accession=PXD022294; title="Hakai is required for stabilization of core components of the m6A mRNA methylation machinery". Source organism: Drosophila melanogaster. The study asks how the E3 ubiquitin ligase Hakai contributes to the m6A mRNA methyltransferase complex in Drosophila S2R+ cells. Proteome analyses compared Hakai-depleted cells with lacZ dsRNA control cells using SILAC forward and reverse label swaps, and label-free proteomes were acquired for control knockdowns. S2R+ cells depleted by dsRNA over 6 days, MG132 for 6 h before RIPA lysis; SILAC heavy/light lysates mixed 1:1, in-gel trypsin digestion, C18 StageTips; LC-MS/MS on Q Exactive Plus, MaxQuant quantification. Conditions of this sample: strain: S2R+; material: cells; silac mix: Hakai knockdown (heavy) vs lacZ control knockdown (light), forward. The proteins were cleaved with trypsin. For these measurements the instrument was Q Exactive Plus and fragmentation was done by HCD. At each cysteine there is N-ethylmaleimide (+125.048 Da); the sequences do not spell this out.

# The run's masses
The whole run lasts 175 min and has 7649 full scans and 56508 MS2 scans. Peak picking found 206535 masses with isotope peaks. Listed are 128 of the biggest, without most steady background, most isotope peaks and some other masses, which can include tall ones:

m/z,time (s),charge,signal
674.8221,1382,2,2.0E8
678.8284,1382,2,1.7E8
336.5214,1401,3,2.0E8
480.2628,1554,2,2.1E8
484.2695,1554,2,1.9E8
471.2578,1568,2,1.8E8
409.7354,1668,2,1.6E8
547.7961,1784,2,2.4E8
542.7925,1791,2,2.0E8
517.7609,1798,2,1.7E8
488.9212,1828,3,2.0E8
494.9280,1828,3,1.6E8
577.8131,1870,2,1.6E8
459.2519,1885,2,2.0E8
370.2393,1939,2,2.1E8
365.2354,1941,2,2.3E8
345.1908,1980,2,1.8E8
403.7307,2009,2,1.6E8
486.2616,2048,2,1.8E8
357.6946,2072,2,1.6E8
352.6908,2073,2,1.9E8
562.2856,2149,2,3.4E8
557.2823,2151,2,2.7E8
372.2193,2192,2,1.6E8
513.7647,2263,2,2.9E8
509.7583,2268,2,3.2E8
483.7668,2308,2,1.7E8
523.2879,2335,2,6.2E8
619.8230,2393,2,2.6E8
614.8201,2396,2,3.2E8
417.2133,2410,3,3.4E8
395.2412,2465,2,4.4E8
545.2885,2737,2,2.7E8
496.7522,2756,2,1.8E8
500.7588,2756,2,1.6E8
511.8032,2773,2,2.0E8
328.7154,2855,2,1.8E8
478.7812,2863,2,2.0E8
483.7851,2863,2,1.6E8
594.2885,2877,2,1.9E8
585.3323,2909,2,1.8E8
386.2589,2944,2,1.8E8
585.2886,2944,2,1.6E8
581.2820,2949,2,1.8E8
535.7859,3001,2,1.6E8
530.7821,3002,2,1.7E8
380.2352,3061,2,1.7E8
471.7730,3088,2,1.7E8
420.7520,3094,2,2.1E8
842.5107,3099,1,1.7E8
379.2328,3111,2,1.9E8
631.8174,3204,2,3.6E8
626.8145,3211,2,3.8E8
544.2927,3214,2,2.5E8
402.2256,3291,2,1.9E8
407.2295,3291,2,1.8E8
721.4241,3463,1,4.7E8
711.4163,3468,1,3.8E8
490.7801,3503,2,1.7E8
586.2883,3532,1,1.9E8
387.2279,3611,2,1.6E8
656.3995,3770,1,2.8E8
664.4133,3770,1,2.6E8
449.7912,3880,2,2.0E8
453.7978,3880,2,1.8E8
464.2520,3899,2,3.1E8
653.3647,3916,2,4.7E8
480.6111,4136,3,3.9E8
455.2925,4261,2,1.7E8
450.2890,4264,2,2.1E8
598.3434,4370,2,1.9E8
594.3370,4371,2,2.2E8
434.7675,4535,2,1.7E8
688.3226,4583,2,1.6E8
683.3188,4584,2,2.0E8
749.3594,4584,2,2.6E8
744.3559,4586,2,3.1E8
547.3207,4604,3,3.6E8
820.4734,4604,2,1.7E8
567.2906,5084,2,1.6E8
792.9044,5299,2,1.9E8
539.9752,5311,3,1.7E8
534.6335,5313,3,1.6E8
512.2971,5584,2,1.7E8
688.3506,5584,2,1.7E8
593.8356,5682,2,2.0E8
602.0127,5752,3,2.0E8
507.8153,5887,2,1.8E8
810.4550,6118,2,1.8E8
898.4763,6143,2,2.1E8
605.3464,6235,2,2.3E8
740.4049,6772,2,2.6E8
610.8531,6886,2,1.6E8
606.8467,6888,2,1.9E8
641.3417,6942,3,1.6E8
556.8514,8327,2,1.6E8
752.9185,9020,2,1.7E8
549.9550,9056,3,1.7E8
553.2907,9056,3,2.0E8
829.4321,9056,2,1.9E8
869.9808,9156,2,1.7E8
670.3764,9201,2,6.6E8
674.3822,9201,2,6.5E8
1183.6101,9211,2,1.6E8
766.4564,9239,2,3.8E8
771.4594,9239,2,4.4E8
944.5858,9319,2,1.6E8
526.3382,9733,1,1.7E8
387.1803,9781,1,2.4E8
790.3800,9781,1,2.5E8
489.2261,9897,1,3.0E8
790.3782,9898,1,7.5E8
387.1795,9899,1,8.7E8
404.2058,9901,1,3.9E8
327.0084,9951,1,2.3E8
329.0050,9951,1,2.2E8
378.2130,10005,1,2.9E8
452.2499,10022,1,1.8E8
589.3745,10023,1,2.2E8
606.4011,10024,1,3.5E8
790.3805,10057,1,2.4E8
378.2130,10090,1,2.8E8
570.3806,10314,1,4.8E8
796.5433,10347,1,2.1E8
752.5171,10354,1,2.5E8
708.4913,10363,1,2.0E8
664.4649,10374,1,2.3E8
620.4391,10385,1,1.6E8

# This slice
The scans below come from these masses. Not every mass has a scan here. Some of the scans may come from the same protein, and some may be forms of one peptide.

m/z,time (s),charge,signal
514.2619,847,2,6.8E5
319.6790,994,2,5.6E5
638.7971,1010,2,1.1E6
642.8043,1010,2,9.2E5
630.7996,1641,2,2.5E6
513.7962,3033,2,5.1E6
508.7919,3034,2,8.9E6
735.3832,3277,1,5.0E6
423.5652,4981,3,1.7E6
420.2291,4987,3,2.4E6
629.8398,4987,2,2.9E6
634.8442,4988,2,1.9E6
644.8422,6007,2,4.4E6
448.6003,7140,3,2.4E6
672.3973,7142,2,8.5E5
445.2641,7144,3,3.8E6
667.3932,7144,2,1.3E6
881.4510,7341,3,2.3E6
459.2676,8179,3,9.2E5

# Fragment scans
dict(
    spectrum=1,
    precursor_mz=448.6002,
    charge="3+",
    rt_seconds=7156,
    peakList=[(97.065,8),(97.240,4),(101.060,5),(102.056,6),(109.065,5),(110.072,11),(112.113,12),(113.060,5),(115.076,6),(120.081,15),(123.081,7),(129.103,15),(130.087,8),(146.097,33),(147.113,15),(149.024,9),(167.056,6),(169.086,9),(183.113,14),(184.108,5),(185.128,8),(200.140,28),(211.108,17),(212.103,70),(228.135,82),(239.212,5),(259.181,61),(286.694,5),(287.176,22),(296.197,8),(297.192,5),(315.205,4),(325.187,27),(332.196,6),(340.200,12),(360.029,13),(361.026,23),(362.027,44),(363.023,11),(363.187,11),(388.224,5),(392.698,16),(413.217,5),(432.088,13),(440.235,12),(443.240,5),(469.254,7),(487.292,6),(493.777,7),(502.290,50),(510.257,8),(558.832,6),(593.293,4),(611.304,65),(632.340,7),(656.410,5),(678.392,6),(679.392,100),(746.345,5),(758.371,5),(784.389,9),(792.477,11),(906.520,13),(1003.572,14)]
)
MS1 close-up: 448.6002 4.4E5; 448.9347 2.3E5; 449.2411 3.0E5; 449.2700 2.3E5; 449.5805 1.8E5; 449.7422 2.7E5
Proposed sequence: LNIPNIPLHFR(+10)
Est. probability: 0.99
Alternative assignments: none found
From: PAT complex subunit CCDC47 (Dmel\CG17593, Q9VQR9)
Fragment assignments: 185.128 -> y1 | 332.196 -> y2 | 469.254 -> y3 | 679.392 -> y5 | 340.200 -> y5++ | 792.477 -> y6 | 906.520 -> y7 | 1003.572 -> y8 | 502.290 -> y8++ | 558.832 -> y9++ | 228.135 -> b2 | 388.224 -> y6-NH3++ | 493.777 -> y8-NH3++ | 211.108 -> b2-NH3 | 200.140 -> a2 | 325.187 -> int NIP | 110.072 -> imm(H) | 120.081 -> imm(F)

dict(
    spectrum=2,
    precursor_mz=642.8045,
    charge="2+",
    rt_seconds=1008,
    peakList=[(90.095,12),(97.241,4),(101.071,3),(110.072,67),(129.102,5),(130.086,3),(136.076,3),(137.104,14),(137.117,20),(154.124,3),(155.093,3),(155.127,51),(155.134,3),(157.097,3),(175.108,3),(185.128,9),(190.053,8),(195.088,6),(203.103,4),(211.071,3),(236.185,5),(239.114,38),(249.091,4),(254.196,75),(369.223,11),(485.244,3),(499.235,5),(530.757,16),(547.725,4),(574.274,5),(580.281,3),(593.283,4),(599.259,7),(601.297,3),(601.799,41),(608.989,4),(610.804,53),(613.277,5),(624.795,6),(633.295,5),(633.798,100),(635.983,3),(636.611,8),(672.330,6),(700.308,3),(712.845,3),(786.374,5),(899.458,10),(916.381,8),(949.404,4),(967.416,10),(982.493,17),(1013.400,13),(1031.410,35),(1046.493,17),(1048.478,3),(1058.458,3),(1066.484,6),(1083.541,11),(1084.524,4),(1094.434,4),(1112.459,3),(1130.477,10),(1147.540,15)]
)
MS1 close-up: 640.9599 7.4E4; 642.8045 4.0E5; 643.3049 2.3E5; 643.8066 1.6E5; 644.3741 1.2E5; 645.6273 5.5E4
Proposed sequence: HTM(ox)LNSTDDVK(+8)
Est. probability: 0.99
Alternative assignments: none found
From: Golgin-84 (Golgin84, Q8SZ63)
Fragment assignments: 155.127 -> y1 | 254.196 -> y2 | 369.223 -> y3 | 672.330 -> y6 | 786.374 -> y7 | 899.458 -> y8 | 1046.493 -> y9 | 1147.540 -> y10 | 574.274 -> y10++ | 239.114 -> b2 | 499.235 -> b4 | 613.277 -> b5 | 700.308 -> b6 | 916.381 -> b8 | 1031.410 -> b9 | 1130.477 -> b10 | 137.117 -> y1-H2O | 236.185 -> y2-H2O | 982.493 -> y9-CH4SO | 1083.541 -> y10-CH4SO | 967.416 -> b9-CH4SO | 1013.400 -> b9-H2O | 1066.484 -> b10-CH4SO | 1112.459 -> b10-H2O | 610.804 -> precursor-CH4SO++ | 633.798 -> precursor-H2O++ | 249.091 -> int TM(ox) | 110.072 -> imm(H)

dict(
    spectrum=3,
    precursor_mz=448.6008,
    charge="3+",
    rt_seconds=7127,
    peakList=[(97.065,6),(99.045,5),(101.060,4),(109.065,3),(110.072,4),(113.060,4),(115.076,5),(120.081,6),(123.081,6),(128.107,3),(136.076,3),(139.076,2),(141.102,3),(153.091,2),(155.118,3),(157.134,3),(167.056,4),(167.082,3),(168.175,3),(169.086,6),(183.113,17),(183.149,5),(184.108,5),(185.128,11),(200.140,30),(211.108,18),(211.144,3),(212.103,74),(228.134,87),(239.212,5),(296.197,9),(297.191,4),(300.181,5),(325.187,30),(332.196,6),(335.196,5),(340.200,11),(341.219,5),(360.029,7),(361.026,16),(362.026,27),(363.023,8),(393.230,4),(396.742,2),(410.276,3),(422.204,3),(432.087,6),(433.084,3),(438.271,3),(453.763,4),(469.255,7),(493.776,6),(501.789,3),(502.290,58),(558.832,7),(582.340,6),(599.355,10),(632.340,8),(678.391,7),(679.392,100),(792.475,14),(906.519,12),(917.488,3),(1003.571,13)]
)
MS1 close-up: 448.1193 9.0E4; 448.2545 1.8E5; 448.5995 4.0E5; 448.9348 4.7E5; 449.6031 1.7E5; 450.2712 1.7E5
The same precursor as scan 1 and at about the same time. The peaks in common include that scan's y3, y5, y5++, y6, y7, y8, y8++ and y9++.
Proposed sequence: LNIPNIPLHFR(+10)
Est. probability: 0.99
Alternative assignments: none found
From: PAT complex subunit CCDC47 (Dmel\CG17593, Q9VQR9)
Fragment assignments: 185.128 -> y1 | 332.196 -> y2 | 469.255 -> y3 | 582.340 -> y4 | 679.392 -> y5 | 340.200 -> y5++ | 792.475 -> y6 | 396.742 -> y6++ | 906.519 -> y7 | 453.763 -> y7++ | 1003.571 -> y8 | 502.290 -> y8++ | 335.196 -> y8+++ | 558.832 -> y9++ | 228.134 -> b2 | 341.219 -> b3 | 438.271 -> b4 | 493.776 -> y8-NH3++ | 211.108 -> b2-NH3 | 200.140 -> a2 | 410.276 -> a4 | 183.149 -> int IP-CO | 184.108 -> int PN-CO | 211.144 -> int IP | 212.103 -> int PN | 325.187 -> int NIP | 110.072 -> imm(H) | 120.081 -> imm(F)

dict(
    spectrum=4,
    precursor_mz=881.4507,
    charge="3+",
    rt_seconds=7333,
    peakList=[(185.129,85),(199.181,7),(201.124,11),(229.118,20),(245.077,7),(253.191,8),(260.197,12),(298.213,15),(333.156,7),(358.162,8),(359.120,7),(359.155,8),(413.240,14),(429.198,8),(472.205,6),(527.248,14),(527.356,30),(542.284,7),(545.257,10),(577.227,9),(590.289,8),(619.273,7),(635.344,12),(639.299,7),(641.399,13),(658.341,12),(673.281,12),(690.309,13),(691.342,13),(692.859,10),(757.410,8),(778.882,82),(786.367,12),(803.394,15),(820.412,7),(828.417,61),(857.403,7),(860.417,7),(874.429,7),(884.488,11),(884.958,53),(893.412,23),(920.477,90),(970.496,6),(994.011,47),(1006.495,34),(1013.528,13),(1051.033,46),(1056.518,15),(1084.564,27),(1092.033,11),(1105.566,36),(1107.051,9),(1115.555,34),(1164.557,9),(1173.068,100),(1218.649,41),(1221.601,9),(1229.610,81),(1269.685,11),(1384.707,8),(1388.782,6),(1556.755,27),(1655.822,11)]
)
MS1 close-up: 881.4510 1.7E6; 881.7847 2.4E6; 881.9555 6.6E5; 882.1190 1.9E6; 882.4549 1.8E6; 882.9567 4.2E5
Proposed sequence: ALLDENFALVGDDGKAENENPGLIK
Est. probability: 0.99
Alternative assignments: none found
From: PAT complex subunit CCDC47 (Dmel\CG17593, Q9VQR9)
Fragment assignments: 260.197 -> y2 | 527.356 -> y5 | 641.399 -> y6 | 884.488 -> y8 | 1013.528 -> y9 | 1084.564 -> y10 | 1269.685 -> y12 | 635.344 -> y12++ | 1384.707 -> y13 | 692.859 -> y13++ | 1556.755 -> y15 | 778.882 -> y15++ | 1655.822 -> y16 | 828.417 -> y16++ | 884.958 -> y17++ | 920.477 -> y18++ | 994.011 -> y19++ | 1051.033 -> y20++ | 1115.555 -> y21++ | 1173.068 -> y22++ | 1229.610 -> y23++ | 185.129 -> b2 | 298.213 -> b3 | 413.240 -> b4 | 542.284 -> b5 | 803.394 -> b7 | 874.429 -> b8 | 1107.051 -> y21-NH3++ | 1164.557 -> y22-NH3++ | 639.299 -> b6-NH3 | 786.367 -> b7-NH3 | 857.403 -> b8-NH3 | 970.496 -> b9-NH3 | 201.124 -> int LD-CO | 229.118 -> int LD | 245.077 -> int DE | 333.156 -> int NFA | 358.162 -> int LDE | 359.120 -> int DEN | 472.205 -> int LDEN

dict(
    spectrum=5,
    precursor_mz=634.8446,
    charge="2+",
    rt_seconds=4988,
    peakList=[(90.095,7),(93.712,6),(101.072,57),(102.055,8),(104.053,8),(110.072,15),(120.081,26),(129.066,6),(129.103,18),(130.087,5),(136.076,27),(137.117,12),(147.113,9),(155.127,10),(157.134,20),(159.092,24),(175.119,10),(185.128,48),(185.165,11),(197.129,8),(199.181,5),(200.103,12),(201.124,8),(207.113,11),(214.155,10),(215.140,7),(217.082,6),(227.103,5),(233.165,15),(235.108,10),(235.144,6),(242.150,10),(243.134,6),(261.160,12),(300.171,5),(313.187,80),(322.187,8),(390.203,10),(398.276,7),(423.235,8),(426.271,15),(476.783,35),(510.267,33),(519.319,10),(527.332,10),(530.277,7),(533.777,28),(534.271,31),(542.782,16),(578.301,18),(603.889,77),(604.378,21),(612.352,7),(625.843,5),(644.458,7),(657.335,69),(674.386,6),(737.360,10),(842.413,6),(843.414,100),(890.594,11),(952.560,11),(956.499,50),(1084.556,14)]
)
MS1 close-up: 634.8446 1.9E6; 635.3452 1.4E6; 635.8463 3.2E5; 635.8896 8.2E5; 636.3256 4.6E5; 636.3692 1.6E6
Proposed sequence: LAQLWFSTHR(+10)
Est. probability: 0.99
Alternative assignments: none found
From: PAT complex subunit CCDC47 (Dmel\CG17593, Q9VQR9)
Fragment assignments: 322.187 -> y2 | 423.235 -> y3 | 510.267 -> y4 | 657.335 -> y5 | 843.414 -> y6 | 956.499 -> y7 | 578.301 -> y9++ | 185.128 -> b2 | 313.187 -> b3 | 426.271 -> b4 | 612.352 -> b5 | 1084.556 -> b9 | 542.782 -> b9++ | 533.777 -> b9-H2O++ | 534.271 -> b9-NH3++ | 157.134 -> a2 | 398.276 -> a4 | 625.843 -> precursor-H2O++ | 200.103 -> int AQ | 207.113 -> int FS-CO | 214.155 -> int QL-CO | 235.108 -> int FS | 242.150 -> int QL | 300.171 -> int LW | 101.072 -> imm(Q) | 110.072 -> imm(H) | 120.081 -> imm(F) | 159.092 -> imm(W)

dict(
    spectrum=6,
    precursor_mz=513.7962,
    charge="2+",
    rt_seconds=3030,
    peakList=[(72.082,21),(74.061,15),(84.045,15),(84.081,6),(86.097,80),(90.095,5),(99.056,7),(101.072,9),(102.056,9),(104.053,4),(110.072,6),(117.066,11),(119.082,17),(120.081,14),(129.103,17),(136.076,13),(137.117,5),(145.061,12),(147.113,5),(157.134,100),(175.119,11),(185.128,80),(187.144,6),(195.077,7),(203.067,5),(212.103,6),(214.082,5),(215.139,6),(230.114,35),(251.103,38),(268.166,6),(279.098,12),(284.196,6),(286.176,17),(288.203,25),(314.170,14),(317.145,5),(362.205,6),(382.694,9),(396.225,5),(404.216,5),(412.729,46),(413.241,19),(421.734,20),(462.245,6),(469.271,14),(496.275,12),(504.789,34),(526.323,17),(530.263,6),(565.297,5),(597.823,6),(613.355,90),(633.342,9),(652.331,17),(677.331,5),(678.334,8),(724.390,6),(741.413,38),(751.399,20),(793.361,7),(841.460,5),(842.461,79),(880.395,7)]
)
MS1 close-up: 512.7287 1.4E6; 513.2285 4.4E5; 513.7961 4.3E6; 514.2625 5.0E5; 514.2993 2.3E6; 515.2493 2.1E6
Proposed sequence: ALTQSLVER(+10)
Est. probability: 0.99
Alternative assignments: none found
From: Golgin-84 (Golgin84, Q8SZ63)
Fragment assignments: 314.170 -> y2 | 413.241 -> y3 | 526.323 -> y4 | 613.355 -> y5 | 741.413 -> y6 | 421.734 -> y7++ | 185.128 -> b2 | 286.176 -> b3 | 842.461 -> b8 | 724.390 -> y6-NH3 | 362.205 -> y6-H2O++ | 412.729 -> y7-H2O++ | 469.271 -> y8-H2O++ | 268.166 -> b3-H2O | 396.225 -> b4-H2O | 157.134 -> a2 | 504.789 -> precursor-H2O++ | 187.144 -> int LT-CO | 212.103 -> int TQ-H2O | 215.139 -> int LT | 230.114 -> int TQ | 317.145 -> int TQS | 72.082 -> imm(V) | 74.061 -> imm(T) | 84.045 -> imm(E-H2O) | 86.097 -> imm(L/I) | 101.072 -> imm(Q) | 102.056 -> imm(E)

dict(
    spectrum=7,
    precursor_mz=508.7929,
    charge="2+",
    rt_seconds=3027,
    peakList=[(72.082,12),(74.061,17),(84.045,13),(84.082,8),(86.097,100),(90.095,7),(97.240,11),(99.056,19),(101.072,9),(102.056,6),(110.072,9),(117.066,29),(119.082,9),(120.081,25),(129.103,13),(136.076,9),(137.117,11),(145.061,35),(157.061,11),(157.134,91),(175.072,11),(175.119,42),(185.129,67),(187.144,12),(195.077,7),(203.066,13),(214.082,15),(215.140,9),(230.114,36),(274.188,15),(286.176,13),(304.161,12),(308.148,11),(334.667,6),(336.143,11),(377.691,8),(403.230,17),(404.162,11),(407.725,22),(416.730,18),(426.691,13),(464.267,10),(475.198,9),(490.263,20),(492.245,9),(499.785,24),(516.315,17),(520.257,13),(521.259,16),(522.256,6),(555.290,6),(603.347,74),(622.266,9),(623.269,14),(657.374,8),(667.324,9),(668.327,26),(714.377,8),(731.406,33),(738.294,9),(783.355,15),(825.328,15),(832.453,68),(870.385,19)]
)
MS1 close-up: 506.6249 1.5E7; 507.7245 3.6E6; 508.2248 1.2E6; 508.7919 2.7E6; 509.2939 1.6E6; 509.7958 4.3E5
Against scan 6, the neutral mass is about 10.01 Da lighter. The peaks in common include scan 6's b2 and b3. Moved by the same mass: that scan's y2 to 304.161, y3 to 403.230, y4 to 516.315, y5 to 603.347, y6 to 731.406.
Proposed sequence: ALTQSLVER
Est. probability: 0.99
Alternative assignments: none found
From: Golgin-84 (Golgin84, Q8SZ63)
Fragment assignments: 175.119 -> y1 | 304.161 -> y2 | 403.230 -> y3 | 516.315 -> y4 | 603.347 -> y5 | 731.406 -> y6 | 832.453 -> y7 | 416.730 -> y7++ | 185.129 -> b2 | 286.176 -> b3 | 714.377 -> y6-NH3 | 407.725 -> y7-H2O++ | 464.267 -> y8-H2O++ | 157.134 -> a2 | 499.785 -> precursor-H2O++ | 187.144 -> int LT-CO | 215.140 -> int LT | 230.114 -> int TQ | 72.082 -> imm(V) | 74.061 -> imm(T) | 84.045 -> imm(E-H2O) | 86.097 -> imm(L/I) | 101.072 -> imm(Q) | 102.056 -> imm(E)

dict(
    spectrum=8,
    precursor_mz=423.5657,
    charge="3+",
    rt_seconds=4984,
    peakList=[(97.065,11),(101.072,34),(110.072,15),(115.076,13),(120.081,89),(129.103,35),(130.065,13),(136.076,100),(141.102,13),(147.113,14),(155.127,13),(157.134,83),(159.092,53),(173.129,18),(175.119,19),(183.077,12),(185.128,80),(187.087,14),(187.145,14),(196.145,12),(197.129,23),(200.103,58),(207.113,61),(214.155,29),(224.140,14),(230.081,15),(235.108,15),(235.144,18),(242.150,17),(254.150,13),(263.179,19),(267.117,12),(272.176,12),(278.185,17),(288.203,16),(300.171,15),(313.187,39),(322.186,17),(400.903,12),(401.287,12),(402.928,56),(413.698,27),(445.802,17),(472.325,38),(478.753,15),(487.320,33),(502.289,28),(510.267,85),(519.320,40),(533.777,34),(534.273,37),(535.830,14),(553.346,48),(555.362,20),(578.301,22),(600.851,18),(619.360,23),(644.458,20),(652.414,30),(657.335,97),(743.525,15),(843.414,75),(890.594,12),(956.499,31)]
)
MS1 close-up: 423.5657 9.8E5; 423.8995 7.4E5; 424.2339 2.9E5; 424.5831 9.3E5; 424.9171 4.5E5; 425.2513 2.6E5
Same neutral mass as scan 5, at another charge and at about the same time. The peaks in common include scan 5's b2, b3, y2, y4, y5, y6, y7 and y9++.
Proposed sequence: LAQLWFSTHR(+10)
Est. probability: 0.99
Alternative assignments: none found
From: PAT complex subunit CCDC47 (Dmel\CG17593, Q9VQR9)
Fragment assignments: 322.186 -> y2 | 510.267 -> y4 | 657.335 -> y5 | 843.414 -> y6 | 956.499 -> y7 | 478.753 -> y7++ | 578.301 -> y9++ | 185.128 -> b2 | 313.187 -> b3 | 413.698 -> y6-NH3++ | 533.777 -> b9-H2O++ | 534.273 -> b9-NH3++ | 157.134 -> a2 | 200.103 -> int AQ | 207.113 -> int FS-CO | 214.155 -> int QL-CO | 235.108 -> int FS | 242.150 -> int QL | 272.176 -> int LW-CO | 300.171 -> int LW | 101.072 -> imm(Q) | 110.072 -> imm(H) | 120.081 -> imm(F) | 159.092 -> imm(W)

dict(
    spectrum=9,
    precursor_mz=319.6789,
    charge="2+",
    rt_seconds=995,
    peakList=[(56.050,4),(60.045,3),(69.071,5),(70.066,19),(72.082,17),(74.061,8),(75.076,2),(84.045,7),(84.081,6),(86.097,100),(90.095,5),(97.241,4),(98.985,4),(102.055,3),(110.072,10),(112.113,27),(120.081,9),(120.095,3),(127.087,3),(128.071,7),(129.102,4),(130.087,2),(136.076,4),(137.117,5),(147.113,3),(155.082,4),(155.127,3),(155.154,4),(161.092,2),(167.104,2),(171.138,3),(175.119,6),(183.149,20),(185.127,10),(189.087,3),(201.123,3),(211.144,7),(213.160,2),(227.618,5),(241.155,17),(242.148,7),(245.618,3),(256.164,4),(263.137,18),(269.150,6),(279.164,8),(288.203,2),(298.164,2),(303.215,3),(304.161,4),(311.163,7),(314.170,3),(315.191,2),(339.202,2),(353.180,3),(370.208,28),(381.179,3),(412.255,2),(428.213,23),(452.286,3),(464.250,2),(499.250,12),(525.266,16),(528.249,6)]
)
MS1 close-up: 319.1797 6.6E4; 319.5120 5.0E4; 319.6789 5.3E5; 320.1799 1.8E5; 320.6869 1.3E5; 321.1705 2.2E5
Proposed sequence: none found

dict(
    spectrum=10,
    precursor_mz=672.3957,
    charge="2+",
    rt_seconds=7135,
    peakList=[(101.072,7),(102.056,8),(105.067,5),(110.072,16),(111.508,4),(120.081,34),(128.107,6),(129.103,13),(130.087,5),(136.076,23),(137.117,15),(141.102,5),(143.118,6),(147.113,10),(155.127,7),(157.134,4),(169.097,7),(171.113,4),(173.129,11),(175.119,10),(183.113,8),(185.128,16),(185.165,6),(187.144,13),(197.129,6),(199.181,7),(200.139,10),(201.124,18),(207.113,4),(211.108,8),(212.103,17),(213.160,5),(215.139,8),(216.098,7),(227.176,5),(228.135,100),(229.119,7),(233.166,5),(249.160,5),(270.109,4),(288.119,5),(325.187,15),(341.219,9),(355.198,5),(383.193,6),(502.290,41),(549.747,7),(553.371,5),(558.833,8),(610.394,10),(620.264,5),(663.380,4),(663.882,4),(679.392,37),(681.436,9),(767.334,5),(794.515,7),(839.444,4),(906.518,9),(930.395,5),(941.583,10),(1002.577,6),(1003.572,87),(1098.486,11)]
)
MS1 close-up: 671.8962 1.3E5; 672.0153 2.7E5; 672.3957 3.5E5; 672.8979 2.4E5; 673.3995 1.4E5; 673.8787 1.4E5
Same neutral mass as scan 1, in a different charge state and at about the same time. Recurring here: that scan's b2, y1, y5, y7, y8, y8++ and y9++.
Proposed sequence: LNIPNIPLHFR(+10)
Est. probability: 0.99
Alternative assignments: none found
From: PAT complex subunit CCDC47 (Dmel\CG17593, Q9VQR9)
Fragment assignments: 185.128 -> y1 | 679.392 -> y5 | 906.518 -> y7 | 1003.572 -> y8 | 502.290 -> y8++ | 558.833 -> y9++ | 228.135 -> b2 | 341.219 -> b3 | 211.108 -> b2-NH3 | 200.139 -> a2 | 663.882 -> precursor-NH3++ | 212.103 -> int PN | 325.187 -> int NIP | 110.072 -> imm(H) | 120.081 -> imm(F)

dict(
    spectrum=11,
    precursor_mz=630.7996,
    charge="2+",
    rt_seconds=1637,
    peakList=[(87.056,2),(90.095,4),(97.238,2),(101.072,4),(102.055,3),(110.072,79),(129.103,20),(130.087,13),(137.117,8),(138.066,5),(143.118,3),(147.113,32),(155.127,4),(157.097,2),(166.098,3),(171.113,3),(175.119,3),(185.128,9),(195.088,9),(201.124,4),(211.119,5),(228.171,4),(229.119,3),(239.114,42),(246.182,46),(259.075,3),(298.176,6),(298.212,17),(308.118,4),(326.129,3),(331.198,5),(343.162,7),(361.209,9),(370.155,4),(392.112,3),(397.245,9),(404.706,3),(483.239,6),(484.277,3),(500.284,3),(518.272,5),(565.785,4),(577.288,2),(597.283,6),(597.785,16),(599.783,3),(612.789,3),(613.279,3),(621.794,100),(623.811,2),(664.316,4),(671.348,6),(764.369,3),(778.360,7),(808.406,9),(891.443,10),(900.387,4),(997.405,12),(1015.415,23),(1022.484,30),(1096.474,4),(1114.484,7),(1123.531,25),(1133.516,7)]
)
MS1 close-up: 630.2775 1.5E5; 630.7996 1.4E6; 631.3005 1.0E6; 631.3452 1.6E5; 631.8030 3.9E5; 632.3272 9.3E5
Compared with scan 2, the neutral mass is about 24.01 Da lighter. The peaks in common include that scan's b2. Moved by the same mass: that scan's y9 to 1022.484, y10 to 1123.531.
Proposed sequence: HTMLNSTDDVK
Est. probability: 0.99
Alternative assignments: none found
From: Golgin-84 (Golgin84, Q8SZ63)
Fragment assignments: 147.113 -> y1 | 246.182 -> y2 | 361.209 -> y3 | 577.288 -> y5 | 664.316 -> y6 | 778.360 -> y7 | 891.443 -> y8 | 1022.484 -> y9 | 1123.531 -> y10 | 239.114 -> b2 | 370.155 -> b3 | 483.239 -> b4 | 597.283 -> b5 | 900.387 -> b8 | 1015.415 -> b9 | 1114.484 -> b10 | 129.103 -> y1-H2O | 130.087 -> y1-NH3 | 228.171 -> y2-H2O | 997.405 -> b9-H2O | 1096.474 -> b10-H2O | 211.119 -> a2 | 621.794 -> precursor-H2O++ | 87.056 -> imm(N) | 110.072 -> imm(H)

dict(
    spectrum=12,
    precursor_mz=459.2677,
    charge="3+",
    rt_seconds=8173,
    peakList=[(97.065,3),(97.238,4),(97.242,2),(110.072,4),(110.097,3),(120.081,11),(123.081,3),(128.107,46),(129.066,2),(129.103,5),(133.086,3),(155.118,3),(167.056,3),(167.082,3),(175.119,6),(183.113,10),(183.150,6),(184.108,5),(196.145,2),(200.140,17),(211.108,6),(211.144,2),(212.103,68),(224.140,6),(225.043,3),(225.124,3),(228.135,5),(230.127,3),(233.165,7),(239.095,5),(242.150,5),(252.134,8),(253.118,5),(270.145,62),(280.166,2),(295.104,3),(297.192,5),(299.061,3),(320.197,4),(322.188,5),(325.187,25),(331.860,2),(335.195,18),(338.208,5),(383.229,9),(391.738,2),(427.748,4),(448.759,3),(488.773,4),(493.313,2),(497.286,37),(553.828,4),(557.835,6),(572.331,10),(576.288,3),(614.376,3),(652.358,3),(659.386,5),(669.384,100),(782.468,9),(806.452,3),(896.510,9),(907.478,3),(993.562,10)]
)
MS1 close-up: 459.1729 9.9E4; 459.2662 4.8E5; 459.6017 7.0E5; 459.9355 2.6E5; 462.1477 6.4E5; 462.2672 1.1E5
Proposed sequence: (ac)-LNIPNIPLHFR
Est. probability: 0.70
Alternative assignments: none found
From: PAT complex subunit CCDC47 (Dmel\CG17593, Q9VQR9), if the peptide is right
Fragment assignments: 175.119 -> y1 | 322.188 -> y2 | 230.127 -> y3++ | 572.331 -> y4 | 669.384 -> y5 | 335.195 -> y5++ | 782.468 -> y6 | 391.738 -> y6++ | 896.510 -> y7 | 448.759 -> y7++ | 993.562 -> y8 | 497.286 -> y8++ | 331.860 -> y8+++ | 553.828 -> y9++ | 270.145 -> b2 | 383.229 -> b3 | 652.358 -> y5-NH3 | 488.773 -> y8-NH3++ | 252.134 -> b2-H2O | 253.118 -> b2-NH3 | 128.107 -> a1 | 242.150 -> a2 | 183.150 -> int IP-CO | 184.108 -> int PN-CO | 200.140 -> int NI-CO | 211.144 -> int IP | 212.103 -> int PN | 228.135 -> int NI | 325.187 -> int NIP | 110.072 -> imm(H) | 120.081 -> imm(F)

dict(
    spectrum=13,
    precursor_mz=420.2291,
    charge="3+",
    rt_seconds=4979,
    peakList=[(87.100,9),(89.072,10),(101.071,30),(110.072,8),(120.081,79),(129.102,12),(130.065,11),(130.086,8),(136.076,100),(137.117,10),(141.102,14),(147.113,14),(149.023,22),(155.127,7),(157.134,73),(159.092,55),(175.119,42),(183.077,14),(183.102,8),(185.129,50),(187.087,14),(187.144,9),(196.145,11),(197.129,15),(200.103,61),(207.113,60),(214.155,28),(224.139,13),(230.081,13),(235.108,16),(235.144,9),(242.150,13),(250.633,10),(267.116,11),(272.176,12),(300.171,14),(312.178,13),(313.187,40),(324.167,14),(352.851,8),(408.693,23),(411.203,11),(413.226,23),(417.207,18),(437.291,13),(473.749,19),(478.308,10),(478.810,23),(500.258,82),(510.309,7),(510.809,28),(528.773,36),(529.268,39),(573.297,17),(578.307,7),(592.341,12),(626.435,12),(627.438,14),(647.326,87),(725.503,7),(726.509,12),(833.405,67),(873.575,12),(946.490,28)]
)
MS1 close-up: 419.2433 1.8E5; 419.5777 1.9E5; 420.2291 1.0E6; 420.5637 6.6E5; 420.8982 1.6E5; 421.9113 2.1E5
Compared with scan 5, the neutral mass is about 10.01 Da lighter. The peaks in common include scan 5's b2 and b3. Shifted by that mass: scan 5's y2 to 312.178, y3 to 413.226, y4 to 500.258, y5 to 647.326, y6 to 833.405.
Proposed sequence: LAQLWFSTHR
Est. probability: 0.99
Alternative assignments: none found
From: PAT complex subunit CCDC47 (Dmel\CG17593, Q9VQR9)
Fragment assignments: 175.119 -> y1 | 312.178 -> y2 | 413.226 -> y3 | 500.258 -> y4 | 250.633 -> y4++ | 647.326 -> y5 | 324.167 -> y5++ | 833.405 -> y6 | 417.207 -> y6++ | 946.490 -> y7 | 473.749 -> y7++ | 573.297 -> y9++ | 185.129 -> b2 | 313.187 -> b3 | 408.693 -> y6-NH3++ | 528.773 -> y8-H2O++ | 529.268 -> y8-NH3++ | 157.134 -> a2 | 200.103 -> int AQ | 207.113 -> int FS-CO | 214.155 -> int QL-CO | 235.108 -> int FS | 242.150 -> int QL | 272.176 -> int LW-CO | 300.171 -> int LW | 101.071 -> imm(Q) | 110.072 -> imm(H) | 120.081 -> imm(F) | 159.092 -> imm(W)

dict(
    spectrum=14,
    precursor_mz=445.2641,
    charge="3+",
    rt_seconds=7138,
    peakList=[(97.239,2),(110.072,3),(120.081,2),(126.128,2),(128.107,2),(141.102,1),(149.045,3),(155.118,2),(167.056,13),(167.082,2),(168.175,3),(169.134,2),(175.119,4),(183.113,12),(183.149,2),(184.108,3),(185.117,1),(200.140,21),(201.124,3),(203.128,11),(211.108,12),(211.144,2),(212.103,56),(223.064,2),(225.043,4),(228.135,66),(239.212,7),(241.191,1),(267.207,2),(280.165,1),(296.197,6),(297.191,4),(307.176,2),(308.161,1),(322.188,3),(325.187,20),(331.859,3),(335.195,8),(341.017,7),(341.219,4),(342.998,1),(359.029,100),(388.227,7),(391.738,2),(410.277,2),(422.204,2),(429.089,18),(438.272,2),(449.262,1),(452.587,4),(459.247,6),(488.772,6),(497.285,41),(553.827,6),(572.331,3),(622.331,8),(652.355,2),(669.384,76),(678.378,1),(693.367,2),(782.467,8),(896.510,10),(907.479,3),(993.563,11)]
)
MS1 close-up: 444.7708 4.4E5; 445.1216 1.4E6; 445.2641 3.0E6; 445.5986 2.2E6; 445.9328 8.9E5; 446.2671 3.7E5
Against scan 10, this peptide measures about 10.01 Da lighter. Shared peaks include that scan's b2 and b3. Shifted by that mass, divided by the ion's charge: scan 10's y1 to 175.119, y5 to 669.384, y7 to 896.510, y8 to 993.563, y8++ to 497.285.
Proposed sequence: LNIPNIPLHFR
Est. probability: 0.99
Alternative assignments: none found
From: PAT complex subunit CCDC47 (Dmel\CG17593, Q9VQR9)
Fragment assignments: 175.119 -> y1 | 322.188 -> y2 | 459.247 -> y3 | 572.331 -> y4 | 669.384 -> y5 | 335.195 -> y5++ | 782.467 -> y6 | 391.738 -> y6++ | 896.510 -> y7 | 993.563 -> y8 | 497.285 -> y8++ | 331.859 -> y8+++ | 553.827 -> y9++ | 228.135 -> b2 | 341.219 -> b3 | 438.272 -> b4 | 652.355 -> y5-NH3 | 488.772 -> y8-NH3++ | 211.108 -> b2-NH3 | 200.140 -> a2 | 410.277 -> a4 | 183.149 -> int IP-CO | 184.108 -> int PN-CO | 211.144 -> int IP | 212.103 -> int PN | 325.187 -> int NIP | 110.072 -> imm(H) | 120.081 -> imm(F)

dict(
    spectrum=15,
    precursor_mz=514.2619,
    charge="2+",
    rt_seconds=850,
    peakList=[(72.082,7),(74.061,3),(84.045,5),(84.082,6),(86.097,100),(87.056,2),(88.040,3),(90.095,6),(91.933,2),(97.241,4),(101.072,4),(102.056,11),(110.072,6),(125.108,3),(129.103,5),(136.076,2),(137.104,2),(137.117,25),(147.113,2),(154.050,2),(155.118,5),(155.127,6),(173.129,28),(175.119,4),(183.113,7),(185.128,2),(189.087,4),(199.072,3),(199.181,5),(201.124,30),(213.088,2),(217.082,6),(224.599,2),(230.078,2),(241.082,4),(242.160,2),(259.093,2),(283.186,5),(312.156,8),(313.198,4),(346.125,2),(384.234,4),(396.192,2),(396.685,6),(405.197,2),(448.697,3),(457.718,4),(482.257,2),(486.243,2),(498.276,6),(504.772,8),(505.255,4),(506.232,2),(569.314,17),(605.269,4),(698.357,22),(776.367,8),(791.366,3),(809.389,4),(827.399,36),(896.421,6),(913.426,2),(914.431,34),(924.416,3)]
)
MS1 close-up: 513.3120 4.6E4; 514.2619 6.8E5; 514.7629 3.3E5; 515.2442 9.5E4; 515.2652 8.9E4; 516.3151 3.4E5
Proposed sequence: LSEEANTGAK(+8)
Est. probability: 0.99
Alternative assignments: none found
From: Golgin-84 (Golgin84, Q8SZ63)
Fragment assignments: 155.127 -> y1 | 283.186 -> y3 | 384.234 -> y4 | 498.276 -> y5 | 569.314 -> y6 | 698.357 -> y7 | 827.399 -> y8 | 914.431 -> y9 | 457.718 -> y9++ | 201.124 -> b2 | 137.117 -> y1-H2O | 809.389 -> y8-H2O | 405.197 -> y8-H2O++ | 896.421 -> y9-H2O | 183.113 -> b2-H2O | 312.156 -> b3-H2O | 173.129 -> a2 | 505.255 -> precursor-H2O++ | 189.087 -> int SE-CO | 199.072 -> int SE-H2O | 217.082 -> int SE | 241.082 -> int EE-H2O | 259.093 -> int EE | 346.125 -> int SEE | 74.061 -> imm(T) | 84.045 -> imm(E-H2O) | 86.097 -> imm(L/I) | 87.056 -> imm(N) | 102.056 -> imm(E)

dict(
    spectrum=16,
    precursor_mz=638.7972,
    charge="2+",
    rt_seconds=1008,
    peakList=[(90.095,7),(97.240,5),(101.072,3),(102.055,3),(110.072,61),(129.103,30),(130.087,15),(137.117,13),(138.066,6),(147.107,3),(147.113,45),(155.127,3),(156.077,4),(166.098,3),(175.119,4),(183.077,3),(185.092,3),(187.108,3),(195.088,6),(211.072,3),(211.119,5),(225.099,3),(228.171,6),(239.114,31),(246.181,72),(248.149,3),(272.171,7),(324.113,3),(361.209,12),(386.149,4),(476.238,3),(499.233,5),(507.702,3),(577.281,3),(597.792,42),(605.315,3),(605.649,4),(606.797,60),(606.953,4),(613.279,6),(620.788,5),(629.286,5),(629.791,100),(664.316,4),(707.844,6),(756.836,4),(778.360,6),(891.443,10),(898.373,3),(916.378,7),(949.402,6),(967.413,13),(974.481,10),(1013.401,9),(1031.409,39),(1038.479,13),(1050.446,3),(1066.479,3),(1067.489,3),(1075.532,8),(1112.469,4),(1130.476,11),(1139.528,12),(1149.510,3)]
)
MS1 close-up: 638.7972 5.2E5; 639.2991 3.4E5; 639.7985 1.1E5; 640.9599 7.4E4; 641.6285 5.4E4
Relative to scan 2, this peptide measures about 8.01 Da lighter. The peaks in common include scan 2's b2, b4, b5, b8, b9 and b10. Moved by the same mass: scan 2's y1 to 147.113, y2 to 246.181, y3 to 361.209, y6 to 664.316, y7 to 778.360.
Proposed sequence: HTM(ox)LNSTDDVK
Est. probability: 0.99
Alternative assignments: none found
From: Golgin-84 (Golgin84, Q8SZ63)
Fragment assignments: 147.113 -> y1 | 246.181 -> y2 | 361.209 -> y3 | 476.238 -> y4 | 577.281 -> y5 | 664.316 -> y6 | 778.360 -> y7 | 891.443 -> y8 | 1038.479 -> y9 | 1139.528 -> y10 | 239.114 -> b2 | 386.149 -> b3 | 499.233 -> b4 | 613.279 -> b5 | 916.378 -> b8 | 1031.409 -> b9 | 1130.476 -> b10 | 129.103 -> y1-H2O | 130.087 -> y1-NH3 | 228.171 -> y2-H2O | 974.481 -> y9-CH4SO | 1075.532 -> y10-CH4SO | 898.373 -> b8-H2O | 967.413 -> b9-CH4SO | 1013.401 -> b9-H2O | 1066.479 -> b10-CH4SO | 1112.469 -> b10-H2O | 211.119 -> a2 | 606.797 -> precursor-CH4SO++ | 629.791 -> precursor-H2O++ | 110.072 -> imm(H) | 1067.489 -> b10-CH4SO M+1

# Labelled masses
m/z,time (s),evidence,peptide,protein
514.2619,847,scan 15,LSEEANTGAK(+8),Golgin84
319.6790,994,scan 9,no label,-
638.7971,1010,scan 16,HTM(ox)LNSTDDVK,Golgin84
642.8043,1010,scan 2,HTM(ox)LNSTDDVK(+8),Golgin84
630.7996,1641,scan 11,HTMLNSTDDVK,Golgin84
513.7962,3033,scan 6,ALTQSLVER(+10),Golgin84
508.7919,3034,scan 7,ALTQSLVER,Golgin84
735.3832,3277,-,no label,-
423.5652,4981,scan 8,LAQLWFSTHR(+10),PAT complex subunit CCDC47 (Q9VQR9)
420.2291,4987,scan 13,LAQLWFSTHR,PAT complex subunit CCDC47 (Q9VQR9)
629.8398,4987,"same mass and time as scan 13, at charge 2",LAQLWFSTHR,PAT complex subunit CCDC47 (Q9VQR9)
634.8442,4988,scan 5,LAQLWFSTHR(+10),PAT complex subunit CCDC47 (Q9VQR9)
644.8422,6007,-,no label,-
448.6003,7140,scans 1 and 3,LNIPNIPLHFR(+10),PAT complex subunit CCDC47 (Q9VQR9)
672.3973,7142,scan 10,LNIPNIPLHFR(+10),PAT complex subunit CCDC47 (Q9VQR9)
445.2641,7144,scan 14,LNIPNIPLHFR,PAT complex subunit CCDC47 (Q9VQR9)
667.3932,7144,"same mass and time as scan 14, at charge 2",LNIPNIPLHFR,PAT complex subunit CCDC47 (Q9VQR9)
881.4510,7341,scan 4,ALLDENFALVGDDGKAENENPGLIK,PAT complex subunit CCDC47 (Q9VQR9)
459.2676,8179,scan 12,(ac)-LNIPNIPLHFR (uncertain),"PAT complex subunit CCDC47 (Q9VQR9), if the peptide is right"

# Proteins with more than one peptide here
- Scans 1, 3, 4, 5, 8, 10, 13 and 14: 3 peptides of PAT complex subunit CCDC47 (Dmel\CG17593, Q9VQR9). These scans cover residues 124-134 and 167-201 of its 476 residues. Scan 12 may belong here too.
- Scans 2, 6, 7, 11, 15 and 16: 3 peptides of Golgin-84 (Golgin84, Q8SZ63). These scans cover residues 368-377, 386-394 and 437-447 of its 516 residues.